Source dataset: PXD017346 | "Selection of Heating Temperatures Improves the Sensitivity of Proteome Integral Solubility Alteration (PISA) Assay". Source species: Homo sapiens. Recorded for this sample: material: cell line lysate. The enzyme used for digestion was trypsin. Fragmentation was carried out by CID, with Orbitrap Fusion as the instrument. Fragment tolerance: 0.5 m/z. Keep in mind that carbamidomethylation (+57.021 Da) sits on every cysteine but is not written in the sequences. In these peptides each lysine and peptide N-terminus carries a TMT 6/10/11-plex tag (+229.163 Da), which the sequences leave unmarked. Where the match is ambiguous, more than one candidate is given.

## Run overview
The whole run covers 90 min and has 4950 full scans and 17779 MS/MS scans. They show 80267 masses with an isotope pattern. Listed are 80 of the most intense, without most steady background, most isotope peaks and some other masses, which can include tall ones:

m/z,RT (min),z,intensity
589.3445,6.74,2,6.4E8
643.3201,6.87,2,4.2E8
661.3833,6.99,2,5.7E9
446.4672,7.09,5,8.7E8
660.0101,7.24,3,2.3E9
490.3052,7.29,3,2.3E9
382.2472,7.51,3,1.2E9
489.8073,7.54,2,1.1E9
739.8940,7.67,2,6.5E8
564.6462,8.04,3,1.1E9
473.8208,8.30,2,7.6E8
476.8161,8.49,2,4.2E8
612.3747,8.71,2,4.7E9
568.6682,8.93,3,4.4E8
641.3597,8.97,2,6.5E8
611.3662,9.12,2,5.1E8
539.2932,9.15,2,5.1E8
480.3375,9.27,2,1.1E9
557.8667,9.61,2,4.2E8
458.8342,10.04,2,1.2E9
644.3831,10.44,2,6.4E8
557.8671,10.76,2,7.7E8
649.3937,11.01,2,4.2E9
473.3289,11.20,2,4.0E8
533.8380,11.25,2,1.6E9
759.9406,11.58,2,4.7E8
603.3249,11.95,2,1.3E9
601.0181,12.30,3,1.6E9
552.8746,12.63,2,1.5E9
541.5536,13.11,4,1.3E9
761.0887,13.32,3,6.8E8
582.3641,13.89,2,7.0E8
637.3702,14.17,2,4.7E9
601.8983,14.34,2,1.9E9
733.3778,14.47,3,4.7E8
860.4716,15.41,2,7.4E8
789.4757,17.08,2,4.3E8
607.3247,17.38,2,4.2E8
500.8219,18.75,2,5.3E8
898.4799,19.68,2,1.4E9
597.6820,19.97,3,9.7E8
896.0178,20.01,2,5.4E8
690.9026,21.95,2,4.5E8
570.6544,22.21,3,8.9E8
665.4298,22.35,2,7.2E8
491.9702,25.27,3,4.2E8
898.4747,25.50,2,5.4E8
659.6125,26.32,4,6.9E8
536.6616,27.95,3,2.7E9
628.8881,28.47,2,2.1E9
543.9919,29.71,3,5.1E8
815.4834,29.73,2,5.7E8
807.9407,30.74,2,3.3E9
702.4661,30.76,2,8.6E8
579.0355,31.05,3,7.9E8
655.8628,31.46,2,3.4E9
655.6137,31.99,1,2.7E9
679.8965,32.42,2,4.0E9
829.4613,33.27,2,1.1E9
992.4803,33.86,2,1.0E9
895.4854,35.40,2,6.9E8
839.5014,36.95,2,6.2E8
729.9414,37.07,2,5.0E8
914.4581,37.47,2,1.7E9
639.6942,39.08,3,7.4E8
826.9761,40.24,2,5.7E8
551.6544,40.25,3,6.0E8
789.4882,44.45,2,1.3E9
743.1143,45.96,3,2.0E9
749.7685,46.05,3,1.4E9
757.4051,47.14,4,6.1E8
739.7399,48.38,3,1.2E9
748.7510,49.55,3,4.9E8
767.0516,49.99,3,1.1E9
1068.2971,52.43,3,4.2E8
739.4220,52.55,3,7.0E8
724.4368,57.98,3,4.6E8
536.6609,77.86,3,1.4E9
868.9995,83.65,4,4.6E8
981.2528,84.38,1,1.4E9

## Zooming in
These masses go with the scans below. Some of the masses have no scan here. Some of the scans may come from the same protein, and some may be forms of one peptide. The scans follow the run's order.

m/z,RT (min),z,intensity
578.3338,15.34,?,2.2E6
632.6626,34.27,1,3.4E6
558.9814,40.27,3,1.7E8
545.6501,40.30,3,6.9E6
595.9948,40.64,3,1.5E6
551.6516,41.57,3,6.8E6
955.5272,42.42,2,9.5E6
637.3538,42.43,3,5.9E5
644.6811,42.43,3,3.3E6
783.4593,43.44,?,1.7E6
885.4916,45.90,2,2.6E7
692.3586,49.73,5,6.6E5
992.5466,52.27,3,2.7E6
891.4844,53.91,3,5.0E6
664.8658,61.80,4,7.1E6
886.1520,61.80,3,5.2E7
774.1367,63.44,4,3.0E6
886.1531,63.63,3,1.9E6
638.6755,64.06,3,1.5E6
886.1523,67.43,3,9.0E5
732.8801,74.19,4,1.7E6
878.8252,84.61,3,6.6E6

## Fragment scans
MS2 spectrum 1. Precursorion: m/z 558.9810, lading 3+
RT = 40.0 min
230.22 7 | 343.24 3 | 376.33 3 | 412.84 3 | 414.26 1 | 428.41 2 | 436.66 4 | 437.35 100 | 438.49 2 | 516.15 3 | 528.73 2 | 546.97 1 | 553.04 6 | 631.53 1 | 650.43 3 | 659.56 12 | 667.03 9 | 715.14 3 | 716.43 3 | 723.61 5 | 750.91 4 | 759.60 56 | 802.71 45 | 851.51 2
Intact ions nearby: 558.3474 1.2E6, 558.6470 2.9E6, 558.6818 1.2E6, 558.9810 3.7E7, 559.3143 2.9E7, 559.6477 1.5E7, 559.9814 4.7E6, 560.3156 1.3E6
Best hit: IACLDFSLQK + a sodium ion in place of a proton (+21.982 Da) (site open)
Posterior probability: 0.40
Source protein: T-complex protein 1 subunit alpha (TCP1, P17987), if the peptide is right
Peaks accounted for:
| m/z | ion |
|---|---|
| 343.24 | b1 |
| 376.33 | y1 |
| 412.84 | b5++ |
| 414.26 | b2 |
| 553.04 | precursor-H2O+++ |
| 650.43 | b9++ |
| 659.56 | a4 |
| 667.03 | y9++ |
| 851.51 | y5 |

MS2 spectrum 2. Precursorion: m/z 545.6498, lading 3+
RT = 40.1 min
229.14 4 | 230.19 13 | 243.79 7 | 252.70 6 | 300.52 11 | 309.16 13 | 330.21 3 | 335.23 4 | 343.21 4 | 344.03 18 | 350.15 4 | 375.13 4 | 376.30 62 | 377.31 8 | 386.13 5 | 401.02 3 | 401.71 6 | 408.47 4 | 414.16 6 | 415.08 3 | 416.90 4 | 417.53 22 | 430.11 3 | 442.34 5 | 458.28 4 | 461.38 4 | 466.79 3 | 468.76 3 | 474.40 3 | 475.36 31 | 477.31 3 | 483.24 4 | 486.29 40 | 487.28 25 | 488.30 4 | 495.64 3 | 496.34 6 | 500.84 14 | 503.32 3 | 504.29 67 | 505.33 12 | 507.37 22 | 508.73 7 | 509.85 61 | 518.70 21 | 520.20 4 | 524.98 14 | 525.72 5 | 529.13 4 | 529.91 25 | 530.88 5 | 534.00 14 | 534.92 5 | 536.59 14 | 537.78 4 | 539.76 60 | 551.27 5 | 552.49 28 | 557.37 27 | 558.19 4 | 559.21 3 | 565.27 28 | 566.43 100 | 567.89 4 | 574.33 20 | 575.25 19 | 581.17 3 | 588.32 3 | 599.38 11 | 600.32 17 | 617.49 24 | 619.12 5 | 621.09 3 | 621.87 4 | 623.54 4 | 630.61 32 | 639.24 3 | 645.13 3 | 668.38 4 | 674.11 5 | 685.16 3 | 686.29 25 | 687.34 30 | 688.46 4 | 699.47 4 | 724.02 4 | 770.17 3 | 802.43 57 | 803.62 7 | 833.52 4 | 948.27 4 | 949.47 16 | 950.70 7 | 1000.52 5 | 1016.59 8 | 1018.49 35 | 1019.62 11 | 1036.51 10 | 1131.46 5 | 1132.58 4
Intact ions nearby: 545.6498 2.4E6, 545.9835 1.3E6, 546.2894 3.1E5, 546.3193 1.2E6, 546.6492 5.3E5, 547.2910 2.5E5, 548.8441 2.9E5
Best hit: IACLDFS[-18.0106]LQK
Posterior probability: 0.90
Source protein: T-complex protein 1 subunit alpha (TCP1, P17987)
Peaks accounted for:
| m/z | ion |
|---|---|
| 309.16 | y3++ |
| 343.21 | b1 |
| 376.30 | y1 |
| 377.31 | y1 13C |
| 401.71 | b5++ |
| 417.53 | y5++ |
| 475.36 | b6++ |
| 486.29 | y2-H2O |
| 500.84 | b7-H2O++ |
| 504.29 | y2 |
| 505.33 | y2 13C |
| 509.85 | b7++ |
| 539.76 | precursor-H2O+++ |
| 557.37 | b8-H2O++ |
| 566.43 | b8++ |
| 574.33 | b3 |
| 599.38 | y3-H2O |
| 600.32 | y3-NH3 |
| 617.49 | y3 |
| 630.61 | b9++ |
| 668.38 | y4-H2O |
| 686.29 | y4 |
| 687.34 | b4 |
| 688.46 | b4 13C |
| 802.43 | b5 |
| 803.62 | b5 13C |
| 833.52 | y5 |
| 949.47 | b6 |
| 1000.52 | b7-H2O |
| 1018.49 | b7 |
| 1019.62 | b7 13C |

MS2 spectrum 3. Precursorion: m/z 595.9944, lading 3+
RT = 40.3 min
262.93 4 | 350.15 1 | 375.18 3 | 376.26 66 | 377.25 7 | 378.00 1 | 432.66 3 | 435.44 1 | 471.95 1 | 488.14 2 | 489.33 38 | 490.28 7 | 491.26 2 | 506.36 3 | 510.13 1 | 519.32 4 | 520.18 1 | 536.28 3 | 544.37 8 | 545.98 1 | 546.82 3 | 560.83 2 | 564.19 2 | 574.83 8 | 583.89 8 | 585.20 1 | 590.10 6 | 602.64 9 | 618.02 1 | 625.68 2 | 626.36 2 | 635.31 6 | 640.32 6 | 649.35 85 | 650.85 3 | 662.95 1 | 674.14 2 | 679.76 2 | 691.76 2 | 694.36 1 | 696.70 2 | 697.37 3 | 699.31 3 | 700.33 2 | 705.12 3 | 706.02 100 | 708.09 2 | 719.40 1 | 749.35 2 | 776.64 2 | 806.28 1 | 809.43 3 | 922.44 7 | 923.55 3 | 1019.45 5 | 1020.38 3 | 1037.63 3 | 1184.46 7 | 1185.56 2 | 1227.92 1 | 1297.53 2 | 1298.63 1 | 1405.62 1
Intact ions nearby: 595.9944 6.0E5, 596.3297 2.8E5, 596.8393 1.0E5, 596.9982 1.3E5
Best hit: FESTDLDM[+15.9949]LIK
Posterior probability: 0.99
Source protein: Nucleobindin-2 (NUCB2, P80303)
Peaks accounted for:
| m/z | ion |
|---|---|
| 375.18 | y4++ |
| 376.26 | y1 |
| 377.25 | b1 |
| 432.66 | y5++ |
| 489.33 | y2 |
| 490.28 | y2 13C |
| 506.36 | b2 |
| 519.32 | b7++ |
| 546.82 | y7++ |
| 583.89 | b8-H2O++ |
| 590.10 | precursor-H2O+++ |
| 602.64 | y3 |
| 640.32 | b9-H2O++ |
| 649.35 | b9++ |
| 694.36 | b4 |
| 706.02 | b10++ |
| 809.43 | b5 |
| 922.44 | b6 |
| 923.55 | b6 13C |
| 1019.45 | b7-H2O |
| 1020.38 | b7-H2O 13C |
| 1037.63 | b7 |
| 1184.46 | b8 |
| 1185.56 | b8 13C |

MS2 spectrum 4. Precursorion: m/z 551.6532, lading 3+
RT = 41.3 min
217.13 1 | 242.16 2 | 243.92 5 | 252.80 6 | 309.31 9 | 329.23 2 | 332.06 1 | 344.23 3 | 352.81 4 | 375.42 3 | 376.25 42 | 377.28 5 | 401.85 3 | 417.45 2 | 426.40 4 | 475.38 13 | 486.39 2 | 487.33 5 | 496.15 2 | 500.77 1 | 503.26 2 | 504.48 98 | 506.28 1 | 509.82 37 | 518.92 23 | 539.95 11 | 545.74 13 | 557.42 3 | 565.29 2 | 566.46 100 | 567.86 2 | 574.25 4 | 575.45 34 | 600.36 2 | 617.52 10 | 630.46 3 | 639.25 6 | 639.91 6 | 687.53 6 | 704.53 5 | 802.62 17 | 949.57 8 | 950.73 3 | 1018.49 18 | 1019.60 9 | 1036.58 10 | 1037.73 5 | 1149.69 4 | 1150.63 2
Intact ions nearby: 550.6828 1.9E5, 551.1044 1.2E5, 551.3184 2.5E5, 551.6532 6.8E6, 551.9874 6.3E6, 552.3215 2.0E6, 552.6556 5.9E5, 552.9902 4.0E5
Compared with scan 2, this peptide measures about 18.01 Da heavier. Recurring here: that scan's b5, b5++, b6, y1, y2, y3 and y3++. Shifted by that mass, divided by the ion's charge: scan 2's b7 to 1036.58, b7++ to 518.92, b8++ to 575.45, y4 to 704.53, y5++ to 426.40.
Best hit: IACLDFSLQK
Posterior probability: 0.99
Source protein: T-complex protein 1 subunit alpha (TCP1, P17987)
Peaks accounted for:
| m/z | ion |
|---|---|
| 252.80 | y2++ |
| 309.31 | y3++ |
| 352.81 | y4++ |
| 376.25 | y1 |
| 377.28 | y1 13C |
| 401.85 | b5++ |
| 417.45 | y5-H2O++ |
| 426.40 | y5++ |
| 486.39 | y2-H2O |
| 487.33 | y2-NH3 |
| 504.48 | y2 |
| 509.82 | b7-H2O++ |
| 518.92 | b7++ |
| 545.74 | precursor-H2O+++ |
| 566.46 | b8-H2O++ |
| 575.45 | b8++ |
| 617.52 | y3 |
| 630.46 | b9-H2O++ |
| 704.53 | y4 |
| 802.62 | b5 |
| 949.57 | b6 |
| 950.73 | b6 13C |
| 1036.58 | b7 |
| 1037.73 | b7 13C |
| 1149.69 | b8 |
| 1150.63 | b8 13C |

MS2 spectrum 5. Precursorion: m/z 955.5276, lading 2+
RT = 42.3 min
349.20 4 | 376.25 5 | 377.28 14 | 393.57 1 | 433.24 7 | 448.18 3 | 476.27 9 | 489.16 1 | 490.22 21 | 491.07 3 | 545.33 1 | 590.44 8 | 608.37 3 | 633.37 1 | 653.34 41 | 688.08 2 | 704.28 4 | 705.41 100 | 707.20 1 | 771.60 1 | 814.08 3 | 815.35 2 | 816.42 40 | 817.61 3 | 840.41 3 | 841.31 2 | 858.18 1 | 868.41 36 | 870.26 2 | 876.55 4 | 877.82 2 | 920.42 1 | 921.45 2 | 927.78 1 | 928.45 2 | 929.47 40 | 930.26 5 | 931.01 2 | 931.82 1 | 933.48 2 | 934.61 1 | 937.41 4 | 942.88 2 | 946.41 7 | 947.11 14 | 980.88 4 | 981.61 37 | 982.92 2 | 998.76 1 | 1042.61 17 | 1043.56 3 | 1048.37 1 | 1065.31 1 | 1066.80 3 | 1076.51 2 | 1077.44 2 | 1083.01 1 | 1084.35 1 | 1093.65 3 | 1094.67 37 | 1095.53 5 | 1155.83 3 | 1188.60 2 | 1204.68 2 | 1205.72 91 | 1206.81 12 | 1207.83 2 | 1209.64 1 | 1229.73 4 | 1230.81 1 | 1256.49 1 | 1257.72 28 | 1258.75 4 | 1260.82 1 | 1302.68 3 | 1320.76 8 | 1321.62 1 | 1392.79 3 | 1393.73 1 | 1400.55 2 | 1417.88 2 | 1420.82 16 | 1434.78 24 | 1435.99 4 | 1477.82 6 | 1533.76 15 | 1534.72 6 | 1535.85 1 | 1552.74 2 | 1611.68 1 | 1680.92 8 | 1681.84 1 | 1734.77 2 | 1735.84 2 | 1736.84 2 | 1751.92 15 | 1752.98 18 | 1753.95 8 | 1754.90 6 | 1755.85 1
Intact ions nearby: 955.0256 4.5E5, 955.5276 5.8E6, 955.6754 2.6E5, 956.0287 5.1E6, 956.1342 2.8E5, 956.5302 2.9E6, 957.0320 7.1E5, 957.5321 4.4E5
Best hit: FVNDYILYYGGK
Posterior probability: 0.99
Source protein: Protein FRA10AC1 (FRA10AC1, Q70Z53)
Peaks accounted for:
| m/z | ion |
|---|---|
| 349.20 | a1 |
| 376.25 | y1 |
| 377.28 | b1 |
| 433.24 | y2 |
| 448.18 | a2 |
| 476.27 | b2 |
| 490.22 | y3 |
| 491.07 | y3 13C |
| 590.44 | b3 |
| 653.34 | y4 |
| 705.41 | b4 |
| 816.42 | y5 |
| 817.61 | y5 13C |
| 840.41 | a5 |
| 868.41 | b5 |
| 929.47 | y6 |
| 981.61 | b6 |
| 1042.61 | y7 |
| 1043.56 | y7 13C |
| 1094.67 | b7 |
| 1095.53 | b7 13C |
| 1188.60 | y8-NH3 |
| 1205.72 | y8 |
| 1206.81 | y8 13C |
| 1229.73 | a8 |
| 1257.72 | b8 |
| 1258.75 | b8 13C |
| 1302.68 | y9-H2O |
| 1320.76 | y9 |
| 1321.62 | y9 13C |
| 1392.79 | a9 |
| 1420.82 | b9 |
| 1434.78 | y10 |
| 1477.82 | b10 |
| 1533.76 | y11 |

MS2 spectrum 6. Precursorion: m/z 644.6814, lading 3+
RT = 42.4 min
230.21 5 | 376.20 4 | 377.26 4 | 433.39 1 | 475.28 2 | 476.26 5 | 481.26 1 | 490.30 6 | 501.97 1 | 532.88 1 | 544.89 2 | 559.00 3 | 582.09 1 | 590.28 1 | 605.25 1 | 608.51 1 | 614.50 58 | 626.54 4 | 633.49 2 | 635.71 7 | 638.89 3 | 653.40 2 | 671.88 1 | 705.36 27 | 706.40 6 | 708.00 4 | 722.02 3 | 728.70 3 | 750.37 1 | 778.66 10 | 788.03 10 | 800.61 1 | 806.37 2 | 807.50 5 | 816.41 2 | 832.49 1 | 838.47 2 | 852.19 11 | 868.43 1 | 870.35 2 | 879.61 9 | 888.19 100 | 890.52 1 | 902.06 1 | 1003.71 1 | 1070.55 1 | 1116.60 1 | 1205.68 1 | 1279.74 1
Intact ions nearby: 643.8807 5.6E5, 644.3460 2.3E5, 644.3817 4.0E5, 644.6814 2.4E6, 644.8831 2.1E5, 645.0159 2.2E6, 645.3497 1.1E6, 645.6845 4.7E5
Best hit: unidentified

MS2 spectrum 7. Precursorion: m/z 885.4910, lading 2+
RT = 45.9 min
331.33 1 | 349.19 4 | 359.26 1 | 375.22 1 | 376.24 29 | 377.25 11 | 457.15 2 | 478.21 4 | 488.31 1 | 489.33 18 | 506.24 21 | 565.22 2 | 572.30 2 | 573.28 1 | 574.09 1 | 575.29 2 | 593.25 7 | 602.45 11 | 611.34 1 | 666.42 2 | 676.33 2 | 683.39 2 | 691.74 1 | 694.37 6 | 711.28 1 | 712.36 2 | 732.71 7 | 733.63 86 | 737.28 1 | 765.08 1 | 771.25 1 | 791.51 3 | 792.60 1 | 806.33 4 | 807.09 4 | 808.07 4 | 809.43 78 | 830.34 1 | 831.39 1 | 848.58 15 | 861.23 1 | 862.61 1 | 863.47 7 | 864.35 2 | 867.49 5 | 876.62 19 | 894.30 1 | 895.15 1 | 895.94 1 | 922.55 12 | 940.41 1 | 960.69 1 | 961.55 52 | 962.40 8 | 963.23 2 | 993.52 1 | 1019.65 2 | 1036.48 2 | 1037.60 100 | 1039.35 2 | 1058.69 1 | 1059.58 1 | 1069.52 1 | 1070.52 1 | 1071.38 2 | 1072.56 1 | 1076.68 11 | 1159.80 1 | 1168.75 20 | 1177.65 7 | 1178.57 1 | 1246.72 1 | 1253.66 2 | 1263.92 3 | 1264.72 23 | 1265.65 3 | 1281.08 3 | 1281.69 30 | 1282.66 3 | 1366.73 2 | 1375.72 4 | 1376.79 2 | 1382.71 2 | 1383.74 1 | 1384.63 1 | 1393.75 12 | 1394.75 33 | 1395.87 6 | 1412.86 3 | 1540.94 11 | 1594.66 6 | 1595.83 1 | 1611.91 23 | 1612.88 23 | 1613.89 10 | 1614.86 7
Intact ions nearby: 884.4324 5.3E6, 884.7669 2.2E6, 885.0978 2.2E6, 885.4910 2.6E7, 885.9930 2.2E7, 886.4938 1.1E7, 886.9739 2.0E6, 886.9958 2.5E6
Against scan 3, the neutral mass is about 15.99 Da lighter. Recurring here: scan 3's b2, b4, b5, b6, b7, y1, y2 and y3. Shifted by that mass: scan 3's b8 to 1168.75.
Best hit: FESTDLDMLIK
Posterior probability: 0.99
Source protein: Nucleobindin-2 (NUCB2, P80303)
Peaks accounted for:
| m/z | ion |
|---|---|
| 349.19 | a1 |
| 376.24 | y1 |
| 377.25 | b1 |
| 478.21 | a2 |
| 489.33 | y2 |
| 506.24 | b2 |
| 593.25 | b3 |
| 602.45 | y3 |
| 676.33 | b4-H2O |
| 694.37 | b4 |
| 733.63 | y4 |
| 791.51 | b5-H2O |
| 792.60 | b5-H2O 13C |
| 809.43 | b5 |
| 848.58 | y5 |
| 876.62 | precursor-H2O++ |
| 922.55 | b6 |
| 961.55 | y6 |
| 962.40 | y6 13C |
| 1037.60 | b7 |
| 1076.68 | y7 |
| 1168.75 | b8 |
| 1177.65 | y8 |
| 1178.57 | y8 13C |
| 1253.66 | a9 |
| 1264.72 | y9 |
| 1265.65 | y9 13C |
| 1281.69 | b9 |
| 1282.66 | b9 13C |
| 1375.72 | y10-H2O |
| 1393.75 | y10 |
| 1394.75 | b10 |
| 1395.87 | b10 13C |

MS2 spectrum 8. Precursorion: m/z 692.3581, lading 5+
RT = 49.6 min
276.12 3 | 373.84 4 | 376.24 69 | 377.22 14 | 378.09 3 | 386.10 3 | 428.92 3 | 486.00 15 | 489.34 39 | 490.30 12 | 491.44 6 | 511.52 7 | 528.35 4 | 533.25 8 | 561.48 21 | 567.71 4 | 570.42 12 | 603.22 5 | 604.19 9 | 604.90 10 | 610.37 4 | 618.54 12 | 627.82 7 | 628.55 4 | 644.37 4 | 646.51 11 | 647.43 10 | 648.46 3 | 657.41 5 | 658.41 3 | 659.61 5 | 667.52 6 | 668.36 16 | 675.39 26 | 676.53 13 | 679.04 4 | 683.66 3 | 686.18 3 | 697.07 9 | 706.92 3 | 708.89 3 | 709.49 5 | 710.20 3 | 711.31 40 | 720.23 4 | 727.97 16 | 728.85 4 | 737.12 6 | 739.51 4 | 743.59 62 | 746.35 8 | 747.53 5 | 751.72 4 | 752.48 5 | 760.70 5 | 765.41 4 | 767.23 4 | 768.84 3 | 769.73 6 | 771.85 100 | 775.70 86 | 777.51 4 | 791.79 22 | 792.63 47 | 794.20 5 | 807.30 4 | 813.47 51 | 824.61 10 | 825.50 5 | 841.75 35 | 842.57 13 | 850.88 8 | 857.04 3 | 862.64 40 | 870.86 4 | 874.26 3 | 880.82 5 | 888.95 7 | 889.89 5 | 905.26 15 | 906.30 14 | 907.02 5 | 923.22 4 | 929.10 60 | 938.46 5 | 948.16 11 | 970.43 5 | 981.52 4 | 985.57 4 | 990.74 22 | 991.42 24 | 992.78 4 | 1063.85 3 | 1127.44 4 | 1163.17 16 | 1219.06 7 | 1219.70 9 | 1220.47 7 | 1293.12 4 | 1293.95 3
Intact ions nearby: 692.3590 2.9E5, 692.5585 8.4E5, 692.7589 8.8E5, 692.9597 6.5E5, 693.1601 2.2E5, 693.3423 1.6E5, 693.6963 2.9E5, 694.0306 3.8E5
Best hit: ANRDPDAGIDEAQVEQDAQALFQAGELK
Posterior probability: 0.99
Source protein: Annexin A5 (ANXA5, P08758)
Peaks accounted for:
| m/z | ion |
|---|---|
| 376.24 | y1 |
| 377.22 | y1 13C |
| 489.34 | y2 |
| 490.30 | y2 13C |
| 570.42 | b9++ |
| 618.54 | y3 |
| 657.41 | y4-H2O |
| 668.36 | b4-H2O |
| 675.39 | y4 |
| 676.53 | y4 13C |
| 727.97 | b12++ |
| 746.35 | y5 |
| 747.53 | y5 13C |
| 765.41 | b5-H2O |
| 791.79 | b13++ |
| 824.61 | y13++ |
| 841.75 | b14++ |
| 888.95 | y14++ |
| 938.46 | y15++ |

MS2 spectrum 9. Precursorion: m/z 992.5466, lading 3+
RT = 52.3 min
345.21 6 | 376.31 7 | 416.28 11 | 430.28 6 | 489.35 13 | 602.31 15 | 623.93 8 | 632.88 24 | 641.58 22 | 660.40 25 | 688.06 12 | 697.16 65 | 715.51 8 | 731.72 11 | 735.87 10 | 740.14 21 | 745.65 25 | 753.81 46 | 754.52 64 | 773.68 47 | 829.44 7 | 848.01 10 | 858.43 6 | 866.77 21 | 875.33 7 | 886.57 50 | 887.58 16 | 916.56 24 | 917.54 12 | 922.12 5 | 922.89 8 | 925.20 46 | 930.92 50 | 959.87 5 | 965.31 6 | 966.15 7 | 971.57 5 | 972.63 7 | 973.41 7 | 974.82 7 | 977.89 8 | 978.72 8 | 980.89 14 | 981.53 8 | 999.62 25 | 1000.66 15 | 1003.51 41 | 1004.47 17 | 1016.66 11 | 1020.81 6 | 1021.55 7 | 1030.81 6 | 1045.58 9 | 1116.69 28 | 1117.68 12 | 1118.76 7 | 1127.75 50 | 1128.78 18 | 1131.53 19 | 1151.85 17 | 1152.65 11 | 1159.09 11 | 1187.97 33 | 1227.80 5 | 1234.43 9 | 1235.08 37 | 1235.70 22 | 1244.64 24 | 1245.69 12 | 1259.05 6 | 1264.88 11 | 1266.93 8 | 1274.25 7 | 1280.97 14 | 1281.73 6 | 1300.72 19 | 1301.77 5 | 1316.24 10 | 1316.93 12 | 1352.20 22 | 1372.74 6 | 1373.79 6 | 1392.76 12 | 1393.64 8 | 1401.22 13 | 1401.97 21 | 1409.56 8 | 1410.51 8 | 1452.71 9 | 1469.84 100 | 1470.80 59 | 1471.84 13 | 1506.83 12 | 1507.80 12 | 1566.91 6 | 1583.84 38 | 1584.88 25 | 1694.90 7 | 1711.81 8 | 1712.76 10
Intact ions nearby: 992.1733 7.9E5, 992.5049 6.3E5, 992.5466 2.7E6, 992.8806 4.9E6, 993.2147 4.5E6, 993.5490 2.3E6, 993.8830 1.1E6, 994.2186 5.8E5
Best hit: TVTELILQHQNPQQLSSNLWAAVR
Posterior probability: 0.99
Source protein: Roquin-1 (RC3H1, Q5TC82)
Peaks accounted for:
| m/z | ion |
|---|---|
| 345.21 | y3 |
| 416.28 | y4 |
| 430.28 | b2 |
| 602.31 | y5 |
| 632.88 | b9++ |
| 660.40 | b4 |
| 697.16 | b10++ |
| 715.51 | y6 |
| 735.87 | y13++ |
| 753.81 | b11++ |
| 773.68 | b5 |
| 829.44 | y7 |
| 866.77 | b13++ |
| 886.57 | b6 |
| 887.58 | b6 13C |
| 916.56 | y8 |
| 917.54 | y8 13C |
| 925.20 | y16++ |
| 930.92 | b14++ |
| 999.62 | b7 |
| 1000.66 | b7 13C |
| 1003.51 | y9 |
| 1004.47 | y9 13C |
| 1021.55 | b16-H2O++ |
| 1030.81 | b16++ |
| 1045.58 | y18++ |
| 1116.69 | y10 |
| 1117.68 | y10 13C |
| 1127.75 | b8 |
| 1128.78 | b8 13C |
| 1131.53 | b18++ |
| 1159.09 | y20++ |
| 1187.97 | b19++ |
| 1244.64 | y11 |
| 1245.69 | y11 13C |
| 1264.88 | b9 or y22-H2O++ |
| 1280.97 | b20++ |
| 1316.24 | b21++ |
| 1352.20 | b22++ |
| 1372.74 | y12 |
| 1373.79 | y12 13C |
| 1401.22 | b23++ |
| 1469.84 | y13 |
| 1470.80 | y13 13C |
| 1506.83 | b11 |
| 1507.80 | b11 13C |
| 1566.91 | y14-NH3 |
| 1583.84 | y14 |
| 1584.88 | y14 13C |
| 1694.90 | y15-NH3 |
| 1711.81 | y15 |
| 1712.76 | y15 13C |

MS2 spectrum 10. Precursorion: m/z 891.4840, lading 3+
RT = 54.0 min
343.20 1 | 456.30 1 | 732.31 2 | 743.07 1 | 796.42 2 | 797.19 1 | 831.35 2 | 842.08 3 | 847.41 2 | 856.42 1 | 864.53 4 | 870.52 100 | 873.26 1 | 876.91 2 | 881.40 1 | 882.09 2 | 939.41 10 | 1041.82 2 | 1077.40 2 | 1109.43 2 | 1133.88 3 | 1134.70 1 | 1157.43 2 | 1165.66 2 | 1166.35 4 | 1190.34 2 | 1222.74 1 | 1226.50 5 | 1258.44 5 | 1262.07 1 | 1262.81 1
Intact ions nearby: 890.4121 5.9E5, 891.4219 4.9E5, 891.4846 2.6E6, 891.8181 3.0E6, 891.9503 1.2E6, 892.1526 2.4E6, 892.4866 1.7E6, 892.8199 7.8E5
Best hit: ILATGANVILTTGGIDDM[+15.9949]CLK with a sodium ion in place of a proton (+21.982 Da) (unlocalised)
Posterior probability: 0.40
Source protein: T-complex protein 1 subunit alpha (TCP1, P17987), if the peptide is right
Peaks accounted for:
| m/z | ion |
|---|---|
| 870.52 | b7 |
| 939.41 | b17++ |
| 1109.43 | y19++ |
| 1165.66 | y20++ |
| 1258.44 | y9-NH3 |

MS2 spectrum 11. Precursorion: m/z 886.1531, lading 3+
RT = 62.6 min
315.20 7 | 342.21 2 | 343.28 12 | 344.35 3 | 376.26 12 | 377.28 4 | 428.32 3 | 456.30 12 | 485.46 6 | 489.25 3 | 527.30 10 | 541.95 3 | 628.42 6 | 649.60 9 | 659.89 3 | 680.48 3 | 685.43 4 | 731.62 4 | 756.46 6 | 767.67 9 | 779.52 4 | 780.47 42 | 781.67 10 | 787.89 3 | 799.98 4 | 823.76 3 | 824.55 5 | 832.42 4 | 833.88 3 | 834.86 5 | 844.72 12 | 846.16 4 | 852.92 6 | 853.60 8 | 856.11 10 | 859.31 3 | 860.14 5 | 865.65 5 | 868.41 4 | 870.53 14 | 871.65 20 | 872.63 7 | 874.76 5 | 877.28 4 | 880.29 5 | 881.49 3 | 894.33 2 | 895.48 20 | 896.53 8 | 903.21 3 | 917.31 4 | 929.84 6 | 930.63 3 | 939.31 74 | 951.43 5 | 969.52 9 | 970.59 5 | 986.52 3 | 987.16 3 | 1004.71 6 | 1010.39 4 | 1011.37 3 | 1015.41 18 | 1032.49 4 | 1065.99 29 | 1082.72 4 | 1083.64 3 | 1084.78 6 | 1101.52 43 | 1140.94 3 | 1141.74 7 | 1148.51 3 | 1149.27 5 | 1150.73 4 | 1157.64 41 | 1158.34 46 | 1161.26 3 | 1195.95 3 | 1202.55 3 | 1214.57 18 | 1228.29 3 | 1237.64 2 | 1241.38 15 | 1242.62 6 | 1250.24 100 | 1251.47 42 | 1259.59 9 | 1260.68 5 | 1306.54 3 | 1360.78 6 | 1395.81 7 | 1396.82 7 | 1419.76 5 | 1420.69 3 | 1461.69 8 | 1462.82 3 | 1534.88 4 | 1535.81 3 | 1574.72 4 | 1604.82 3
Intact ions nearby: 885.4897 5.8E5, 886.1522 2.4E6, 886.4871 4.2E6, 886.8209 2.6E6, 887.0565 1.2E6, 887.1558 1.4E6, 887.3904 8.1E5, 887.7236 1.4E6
Best hit: ILATGANVILTTGGIDDMCLK, carrying a sodium ion in place of a proton (+21.982 Da) at an undetermined site
Posterior probability: 0.90
Source protein: T-complex protein 1 subunit alpha (TCP1, P17987)
Peaks accounted for:
| m/z | ion |
|---|---|
| 343.28 | b1 |
| 376.26 | y1 |
| 377.28 | y1 13C |
| 428.32 | a2 |
| 456.30 | b2 |
| 527.30 | b3 |
| 628.42 | b4 |
| 685.43 | b5 |
| 780.47 | y4 |
| 787.89 | y12++ |
| 844.72 | y13++ |
| 853.60 | b7-NH3 |
| 870.53 | b7 |
| 939.31 | b17++ |
| 969.52 | b8 |
| 970.59 | b8 13C |
| 986.52 | y16++ |
| 1015.41 | y6-NH3 or y17++ |
| 1032.49 | y6 |
| 1065.99 | y18++ |
| 1082.72 | b9 |
| 1083.64 | b9 13C |
| 1101.52 | y19++ |
| 1157.64 | y20++ |
| 1202.55 | y8 |
| 1259.59 | y9 |
| 1260.68 | y9 13C |
| 1360.78 | y10 |
| 1461.69 | y11 |
| 1462.82 | y11 13C |
| 1574.72 | y12 |

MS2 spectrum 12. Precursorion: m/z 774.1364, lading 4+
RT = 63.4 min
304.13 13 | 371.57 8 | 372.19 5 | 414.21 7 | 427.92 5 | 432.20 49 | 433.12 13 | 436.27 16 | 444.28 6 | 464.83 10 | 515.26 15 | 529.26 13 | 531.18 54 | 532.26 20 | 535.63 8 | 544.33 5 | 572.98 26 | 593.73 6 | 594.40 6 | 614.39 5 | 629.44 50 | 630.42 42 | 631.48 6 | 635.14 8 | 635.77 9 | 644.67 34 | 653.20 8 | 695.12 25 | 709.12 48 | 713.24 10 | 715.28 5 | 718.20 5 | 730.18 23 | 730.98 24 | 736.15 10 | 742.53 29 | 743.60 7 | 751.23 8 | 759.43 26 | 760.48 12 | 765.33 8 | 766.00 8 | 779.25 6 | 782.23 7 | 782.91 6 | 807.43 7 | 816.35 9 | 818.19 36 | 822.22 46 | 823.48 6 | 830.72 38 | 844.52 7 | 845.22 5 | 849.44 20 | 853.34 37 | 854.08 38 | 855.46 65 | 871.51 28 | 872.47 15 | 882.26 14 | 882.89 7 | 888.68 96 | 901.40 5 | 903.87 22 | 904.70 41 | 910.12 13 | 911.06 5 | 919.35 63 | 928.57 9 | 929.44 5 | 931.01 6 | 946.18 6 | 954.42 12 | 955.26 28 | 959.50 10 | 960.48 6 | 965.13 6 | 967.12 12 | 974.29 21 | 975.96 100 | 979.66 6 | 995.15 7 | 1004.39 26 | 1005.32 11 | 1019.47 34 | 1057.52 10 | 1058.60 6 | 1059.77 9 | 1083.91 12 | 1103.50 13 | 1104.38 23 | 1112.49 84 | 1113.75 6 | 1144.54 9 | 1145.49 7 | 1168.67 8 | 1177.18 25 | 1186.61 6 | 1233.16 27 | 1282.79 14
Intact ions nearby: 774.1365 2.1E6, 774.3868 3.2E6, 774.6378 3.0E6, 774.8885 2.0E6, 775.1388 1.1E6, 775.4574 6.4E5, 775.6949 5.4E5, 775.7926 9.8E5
Best hit: TLANLEGEETFEAAMLGQAEEVVQER
Posterior probability: 0.99
Source protein: T-complex protein 1 subunit alpha (TCP1, P17987)
Peaks accounted for:
| m/z | ion |
|---|---|
| 304.13 | y2 |
| 414.21 | y3-H2O |
| 432.20 | y3 |
| 433.12 | y3 13C |
| 444.28 | b2 |
| 515.26 | b3 |
| 531.18 | y4 |
| 532.26 | y4 13C |
| 544.33 | y9++ |
| 572.98 | y10++ |
| 629.44 | b4 |
| 630.42 | y5 |
| 631.48 | y5 13C |
| 695.12 | y12++ |
| 742.53 | b5 |
| 743.60 | b5 13C |
| 759.43 | y6 |
| 760.48 | y6 13C |
| 766.00 | y14++ |
| 818.19 | b13++ |
| 830.72 | y15++ |
| 844.52 | b14-H2O++ |
| 853.34 | b14++ |
| 871.51 | b6 |
| 872.47 | b6 13C |
| 903.87 | y16++ |
| 910.12 | b15-H2O++ |
| 919.35 | b15++ |
| 928.57 | b7 |
| 929.44 | b7 13C |
| 954.42 | y17++ |
| 959.50 | y8 |
| 960.48 | y8 13C |
| 975.96 | b16++ |
| 995.15 | b17-H2O++ |
| 1004.39 | b17++ |
| 1019.47 | y18++ |
| 1057.52 | b8 |
| 1058.60 | b8 13C |
| 1112.49 | y20++ |
| 1144.54 | y10 |
| 1145.49 | y10 13C |
| 1186.61 | b9 |

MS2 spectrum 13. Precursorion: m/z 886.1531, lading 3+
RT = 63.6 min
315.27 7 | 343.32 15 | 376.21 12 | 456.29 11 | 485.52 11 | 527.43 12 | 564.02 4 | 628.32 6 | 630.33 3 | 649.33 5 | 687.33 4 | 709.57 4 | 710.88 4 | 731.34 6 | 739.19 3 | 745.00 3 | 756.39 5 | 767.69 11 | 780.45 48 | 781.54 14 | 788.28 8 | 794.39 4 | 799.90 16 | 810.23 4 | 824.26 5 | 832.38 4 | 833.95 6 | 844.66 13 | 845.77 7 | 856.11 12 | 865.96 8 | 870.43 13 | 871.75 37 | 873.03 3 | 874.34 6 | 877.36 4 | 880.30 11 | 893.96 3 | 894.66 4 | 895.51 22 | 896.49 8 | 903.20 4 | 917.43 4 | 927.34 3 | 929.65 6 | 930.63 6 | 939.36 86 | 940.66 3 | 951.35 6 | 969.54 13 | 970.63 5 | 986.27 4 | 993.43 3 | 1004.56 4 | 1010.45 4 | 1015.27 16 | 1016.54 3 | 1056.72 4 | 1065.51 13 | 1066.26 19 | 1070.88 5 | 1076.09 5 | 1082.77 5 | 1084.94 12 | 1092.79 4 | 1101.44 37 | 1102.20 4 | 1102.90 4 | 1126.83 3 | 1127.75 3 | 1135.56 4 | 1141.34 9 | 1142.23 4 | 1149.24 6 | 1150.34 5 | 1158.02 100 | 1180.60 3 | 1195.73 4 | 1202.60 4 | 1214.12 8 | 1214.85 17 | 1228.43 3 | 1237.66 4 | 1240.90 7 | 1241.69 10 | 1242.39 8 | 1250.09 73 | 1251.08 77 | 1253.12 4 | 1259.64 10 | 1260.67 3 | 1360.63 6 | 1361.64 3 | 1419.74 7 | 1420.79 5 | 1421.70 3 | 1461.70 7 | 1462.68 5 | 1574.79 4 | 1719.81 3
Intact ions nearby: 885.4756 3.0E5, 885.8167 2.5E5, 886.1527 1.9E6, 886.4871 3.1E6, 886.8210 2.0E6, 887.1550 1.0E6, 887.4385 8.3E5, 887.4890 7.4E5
The same precursor as scan 11. The peaks in common include that scan's y9, y10, y11, y12, y13++, y18++, y19++ and y20++.
Best hit: ILATGANVILTTGGIDDMCLK + a sodium ion in place of a proton (+21.982 Da) (site open)
Posterior probability: 0.90
Source protein: T-complex protein 1 subunit alpha (TCP1, P17987)
Peaks accounted for:
| m/z | ion |
|---|---|
| 315.27 | a1 |
| 343.32 | b1 |
| 376.21 | y1 |
| 456.29 | b2 |
| 485.52 | b8++ |
| 527.43 | b3 |
| 628.32 | b4 |
| 649.33 | y3 |
| 731.34 | y11++ |
| 780.45 | y4 |
| 781.54 | y4 13C |
| 844.66 | y13++ |
| 870.43 | b7 or b16++ |
| 880.30 | precursor-H2O+++ |
| 893.96 | y14++ |
| 917.43 | y5 |
| 939.36 | b17++ |
| 969.54 | b8 |
| 970.63 | b8 13C |
| 1004.56 | b18++ |
| 1015.27 | y17++ |
| 1065.51 | y18++ |
| 1082.77 | b9 |
| 1084.94 | b19++ |
| 1101.44 | y19++ |
| 1141.34 | b20++ |
| 1158.02 | y20++ |
| 1195.73 | b10 |
| 1202.60 | y8 |
| 1241.69 | y9-H2O |
| 1259.64 | y9 |
| 1260.67 | y9 13C |
| 1360.63 | y10 |
| 1361.64 | y10 13C |
| 1461.70 | y11 |
| 1462.68 | y11 13C |
| 1574.79 | y12 |

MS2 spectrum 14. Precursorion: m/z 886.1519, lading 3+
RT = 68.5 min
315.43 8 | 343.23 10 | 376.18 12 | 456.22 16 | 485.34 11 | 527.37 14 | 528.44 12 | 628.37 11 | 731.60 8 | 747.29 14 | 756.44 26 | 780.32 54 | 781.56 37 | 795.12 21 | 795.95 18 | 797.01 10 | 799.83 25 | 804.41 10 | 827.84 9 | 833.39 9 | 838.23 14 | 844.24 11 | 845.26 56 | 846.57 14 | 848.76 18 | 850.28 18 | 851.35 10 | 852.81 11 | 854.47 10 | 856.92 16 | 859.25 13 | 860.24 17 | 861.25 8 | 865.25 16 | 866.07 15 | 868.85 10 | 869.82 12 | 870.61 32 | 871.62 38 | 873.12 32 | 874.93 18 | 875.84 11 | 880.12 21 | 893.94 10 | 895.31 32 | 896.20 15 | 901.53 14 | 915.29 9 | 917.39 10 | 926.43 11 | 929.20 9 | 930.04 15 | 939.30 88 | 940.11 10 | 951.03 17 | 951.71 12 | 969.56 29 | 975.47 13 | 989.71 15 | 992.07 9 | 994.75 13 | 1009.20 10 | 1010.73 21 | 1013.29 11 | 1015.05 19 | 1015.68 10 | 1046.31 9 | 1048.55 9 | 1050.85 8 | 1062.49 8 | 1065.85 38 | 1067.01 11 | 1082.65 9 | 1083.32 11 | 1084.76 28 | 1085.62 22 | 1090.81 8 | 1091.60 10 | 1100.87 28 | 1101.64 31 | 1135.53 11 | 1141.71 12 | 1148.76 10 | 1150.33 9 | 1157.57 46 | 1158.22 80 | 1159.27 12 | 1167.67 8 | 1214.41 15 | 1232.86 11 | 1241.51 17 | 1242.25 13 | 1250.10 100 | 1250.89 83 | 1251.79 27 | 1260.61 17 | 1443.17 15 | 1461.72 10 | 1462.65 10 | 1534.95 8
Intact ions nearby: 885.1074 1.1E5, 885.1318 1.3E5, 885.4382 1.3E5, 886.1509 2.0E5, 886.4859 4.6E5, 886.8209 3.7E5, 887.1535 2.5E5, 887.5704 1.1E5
Same precursor as scan 11, but 6 min later. A modification may sit on another residue here, which would move the fragments between the two sites. Shared peaks include that scan's b8, b9, b17++, y1, y4, y11, y18++ and y20++.
Best hit: ILATGANVILTTGGIDDMCLK with a sodium ion in place of a proton (+21.982 Da); the site is not settled
Posterior probability: 0.90
Source protein: T-complex protein 1 subunit alpha (TCP1, P17987)
Peaks accounted for:
| m/z | ion |
|---|---|
| 343.23 | b1 |
| 376.18 | y1 |
| 456.22 | b2 |
| 527.37 | b3 |
| 628.37 | b4 |
| 731.60 | y11++ |
| 756.44 | b6 or b14++ |
| 780.32 | y4 |
| 870.61 | b7 |
| 893.94 | y14++ |
| 895.31 | y5 |
| 896.20 | y5 13C |
| 939.30 | b17++ |
| 951.03 | y15++ |
| 969.56 | b8 |
| 1015.05 | y17++ |
| 1065.85 | y18++ |
| 1082.65 | b9 |
| 1084.76 | b19++ |
| 1157.57 | y20++ |
| 1241.51 | y9-H2O |
| 1461.72 | y11 |
| 1462.65 | y11 13C |

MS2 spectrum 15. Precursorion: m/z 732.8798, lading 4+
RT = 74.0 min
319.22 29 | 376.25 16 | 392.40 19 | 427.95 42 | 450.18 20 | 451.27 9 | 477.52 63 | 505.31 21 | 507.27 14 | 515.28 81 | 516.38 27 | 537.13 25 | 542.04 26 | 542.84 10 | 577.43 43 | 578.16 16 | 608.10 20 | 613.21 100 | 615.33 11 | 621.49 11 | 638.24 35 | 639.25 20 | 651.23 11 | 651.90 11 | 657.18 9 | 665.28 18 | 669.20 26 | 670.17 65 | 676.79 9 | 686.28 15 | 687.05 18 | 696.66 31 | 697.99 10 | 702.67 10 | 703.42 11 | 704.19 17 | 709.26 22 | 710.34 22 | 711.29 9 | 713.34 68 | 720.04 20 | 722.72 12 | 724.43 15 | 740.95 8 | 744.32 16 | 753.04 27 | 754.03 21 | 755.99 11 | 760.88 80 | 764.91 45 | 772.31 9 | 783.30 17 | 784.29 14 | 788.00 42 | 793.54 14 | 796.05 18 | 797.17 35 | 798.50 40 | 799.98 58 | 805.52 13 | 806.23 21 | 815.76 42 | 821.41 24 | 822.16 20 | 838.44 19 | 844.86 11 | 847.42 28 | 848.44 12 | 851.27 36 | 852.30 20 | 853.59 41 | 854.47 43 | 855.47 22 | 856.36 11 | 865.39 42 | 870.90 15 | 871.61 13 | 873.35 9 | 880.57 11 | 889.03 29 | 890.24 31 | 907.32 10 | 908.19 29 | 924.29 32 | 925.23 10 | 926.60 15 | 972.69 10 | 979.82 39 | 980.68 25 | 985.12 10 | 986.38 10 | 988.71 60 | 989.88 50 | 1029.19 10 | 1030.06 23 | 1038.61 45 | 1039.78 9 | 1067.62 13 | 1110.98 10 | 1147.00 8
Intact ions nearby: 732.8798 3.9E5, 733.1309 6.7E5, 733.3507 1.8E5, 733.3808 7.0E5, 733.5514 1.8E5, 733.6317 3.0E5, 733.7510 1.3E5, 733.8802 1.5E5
Best hit: SVVPGGGAVEAALSIYLENYATSMGSR
Posterior probability: 0.99
Source protein: T-complex protein 1 subunit alpha (TCP1, P17987)
Peaks accounted for:
| m/z | ion |
|---|---|
| 319.22 | y3 |
| 450.18 | y4 |
| 515.28 | b3 |
| 516.38 | b3 13C |
| 537.13 | y5 |
| 638.24 | y6 |
| 709.26 | y7 |
| 713.34 | b14++ |
| 753.04 | y13++ |
| 783.30 | b7 |
| 851.27 | b16++ |
| 854.47 | b8 |
| 855.47 | b8 13C |
| 924.29 | y17++ |
| 986.38 | y9 |
| 988.71 | y18++ |
| 1029.19 | b19++ or y19-H2O++ |

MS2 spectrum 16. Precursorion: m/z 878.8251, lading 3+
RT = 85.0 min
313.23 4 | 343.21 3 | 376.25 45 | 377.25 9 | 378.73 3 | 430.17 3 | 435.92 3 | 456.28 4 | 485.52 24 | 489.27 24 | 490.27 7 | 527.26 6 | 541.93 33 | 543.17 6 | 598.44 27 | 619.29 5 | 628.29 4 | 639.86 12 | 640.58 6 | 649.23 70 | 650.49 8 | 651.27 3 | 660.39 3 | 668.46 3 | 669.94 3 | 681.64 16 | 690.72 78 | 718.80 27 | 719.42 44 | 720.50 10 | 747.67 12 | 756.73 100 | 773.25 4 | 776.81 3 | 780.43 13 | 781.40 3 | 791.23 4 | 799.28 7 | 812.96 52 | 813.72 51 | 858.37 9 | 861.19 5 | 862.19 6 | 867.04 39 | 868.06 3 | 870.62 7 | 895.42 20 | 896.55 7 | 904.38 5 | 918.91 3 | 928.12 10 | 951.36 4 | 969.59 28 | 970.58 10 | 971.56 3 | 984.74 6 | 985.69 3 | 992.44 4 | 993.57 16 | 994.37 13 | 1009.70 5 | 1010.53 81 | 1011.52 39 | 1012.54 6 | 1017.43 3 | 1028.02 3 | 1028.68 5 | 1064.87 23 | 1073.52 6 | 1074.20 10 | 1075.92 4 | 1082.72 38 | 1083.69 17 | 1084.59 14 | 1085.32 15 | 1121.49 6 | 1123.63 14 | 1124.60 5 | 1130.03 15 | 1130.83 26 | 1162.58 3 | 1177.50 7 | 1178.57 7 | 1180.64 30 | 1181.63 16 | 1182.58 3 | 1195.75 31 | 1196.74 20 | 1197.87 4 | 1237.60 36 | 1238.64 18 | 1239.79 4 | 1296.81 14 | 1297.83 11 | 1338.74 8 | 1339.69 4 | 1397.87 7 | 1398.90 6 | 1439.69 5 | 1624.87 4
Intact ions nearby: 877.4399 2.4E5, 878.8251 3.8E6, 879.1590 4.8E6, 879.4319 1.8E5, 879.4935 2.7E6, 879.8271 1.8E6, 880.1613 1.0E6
Compared with scan 14, the neutral mass is about 21.98 Da lighter. Shared peaks include that scan's b2, b3, b4, b8, b9, y1, y4 and y5. Moved by the same mass, divided by the ion's charge: scan 14's b17++ to 928.12, b19++ to 1073.52, y11 to 1439.69.
Best hit: ILATGANVILTTGGIDDMCLK
Posterior probability: 0.99
Source protein: T-complex protein 1 subunit alpha (TCP1, P17987)
Peaks accounted for:
| m/z | ion |
|---|---|
| 343.21 | b1 |
| 376.25 | y1 |
| 377.25 | y1 13C |
| 456.28 | b2 |
| 485.52 | b8++ |
| 489.27 | y2 |
| 490.27 | y2 13C |
| 527.26 | b3 |
| 541.93 | b9++ |
| 598.44 | b10++ |
| 619.29 | y9++ |
| 628.29 | b4 |
| 639.86 | b11-H2O++ |
| 649.23 | y3 or b11++ |
| 669.94 | y10++ |
| 690.72 | b12-H2O++ |
| 747.67 | b14-H2O++ |
| 756.73 | b14++ |
| 776.81 | y12++ |
| 780.43 | y4 |
| 781.40 | y4 13C |
| 812.96 | b15++ |
| 895.42 | y5 |
| 896.55 | y5 13C |
| 928.12 | b17++ |
| 969.59 | b8 |
| 970.58 | b8 13C |
| 992.44 | y6-H2O |
| 993.57 | b18++ |
| 1010.53 | y6 |
| 1011.52 | y6 13C |
| 1073.52 | b19++ |
| 1082.72 | b9 |
| 1083.69 | b9 13C |
| 1123.63 | y7 |
| 1124.60 | y7 13C |
| 1130.03 | b20++ |
| 1162.58 | y8-H2O |
| 1180.64 | y8 |
| 1181.63 | y8 13C |
| 1195.75 | b10 |
| 1196.74 | b10 13C |
| 1237.60 | y9 |
| 1238.64 | y9 13C |
| 1296.81 | b11 |
| 1297.83 | b11 13C |
| 1338.74 | y10 |
| 1339.69 | y10 13C |
| 1397.87 | b12 |
| 1398.90 | b12 13C |
| 1439.69 | y11 |
| 1624.87 | b15 |

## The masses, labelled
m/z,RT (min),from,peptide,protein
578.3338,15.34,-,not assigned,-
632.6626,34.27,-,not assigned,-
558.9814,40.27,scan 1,IACLDFSLQK with a sodium ion in place of a proton (+21.982 Da) (unlocalised) (only a guess),"TCP1, if the peptide is right"
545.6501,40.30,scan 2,IACLDFS[-18.0106]LQK,TCP1
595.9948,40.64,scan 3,FESTDLDM[+15.9949]LIK,NUCB2
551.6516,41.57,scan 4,IACLDFSLQK,TCP1
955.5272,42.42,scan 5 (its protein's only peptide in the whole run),FVNDYILYYGGK,FRA10AC1 (rests on one peptide)
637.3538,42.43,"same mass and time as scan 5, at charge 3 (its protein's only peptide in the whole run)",FVNDYILYYGGK,FRA10AC1 (rests on one peptide)
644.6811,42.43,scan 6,not assigned,-
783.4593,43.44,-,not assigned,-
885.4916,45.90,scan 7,FESTDLDMLIK,NUCB2
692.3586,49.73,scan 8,ANRDPDAGIDEAQVEQDAQALFQAGELK,ANXA5
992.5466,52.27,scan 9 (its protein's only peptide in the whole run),TVTELILQHQNPQQLSSNLWAAVR,RC3H1 (rests on one peptide)
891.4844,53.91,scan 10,"ILATGANVILTTGGIDDM[+15.9949]CLK, carrying a sodium ion in place of a proton (+21.982 Da) at an undetermined site (only a guess)","TCP1, if the peptide is right"
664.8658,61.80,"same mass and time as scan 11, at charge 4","ILATGANVILTTGGIDDMCLK and a sodium ion in place of a proton (+21.982 Da), position not fixed by the fragments",TCP1
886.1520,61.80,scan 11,ILATGANVILTTGGIDDMCLK with a sodium ion in place of a proton (+21.982 Da); the site is not settled,TCP1
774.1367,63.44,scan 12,TLANLEGEETFEAAMLGQAEEVVQER,TCP1
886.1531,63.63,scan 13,"ILATGANVILTTGGIDDMCLK, carrying a sodium ion in place of a proton (+21.982 Da) at an undetermined site",TCP1
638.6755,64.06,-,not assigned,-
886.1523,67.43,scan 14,ILATGANVILTTGGIDDMCLK + a sodium ion in place of a proton (+21.982 Da) (site open),TCP1
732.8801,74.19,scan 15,SVVPGGGAVEAALSIYLENYATSMGSR,TCP1
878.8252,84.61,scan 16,ILATGANVILTTGGIDDMCLK,TCP1

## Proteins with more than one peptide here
- Scans 2, 4, 11, 12, 13, 14, 15 and 16: 4 peptides of T-complex protein 1 subunit alpha (TCP1, P17987). These scans cover residues 234-243, 278-298, 330-355 and 407-433 of its 556 residues. Scans 1 and 10 may belong here too.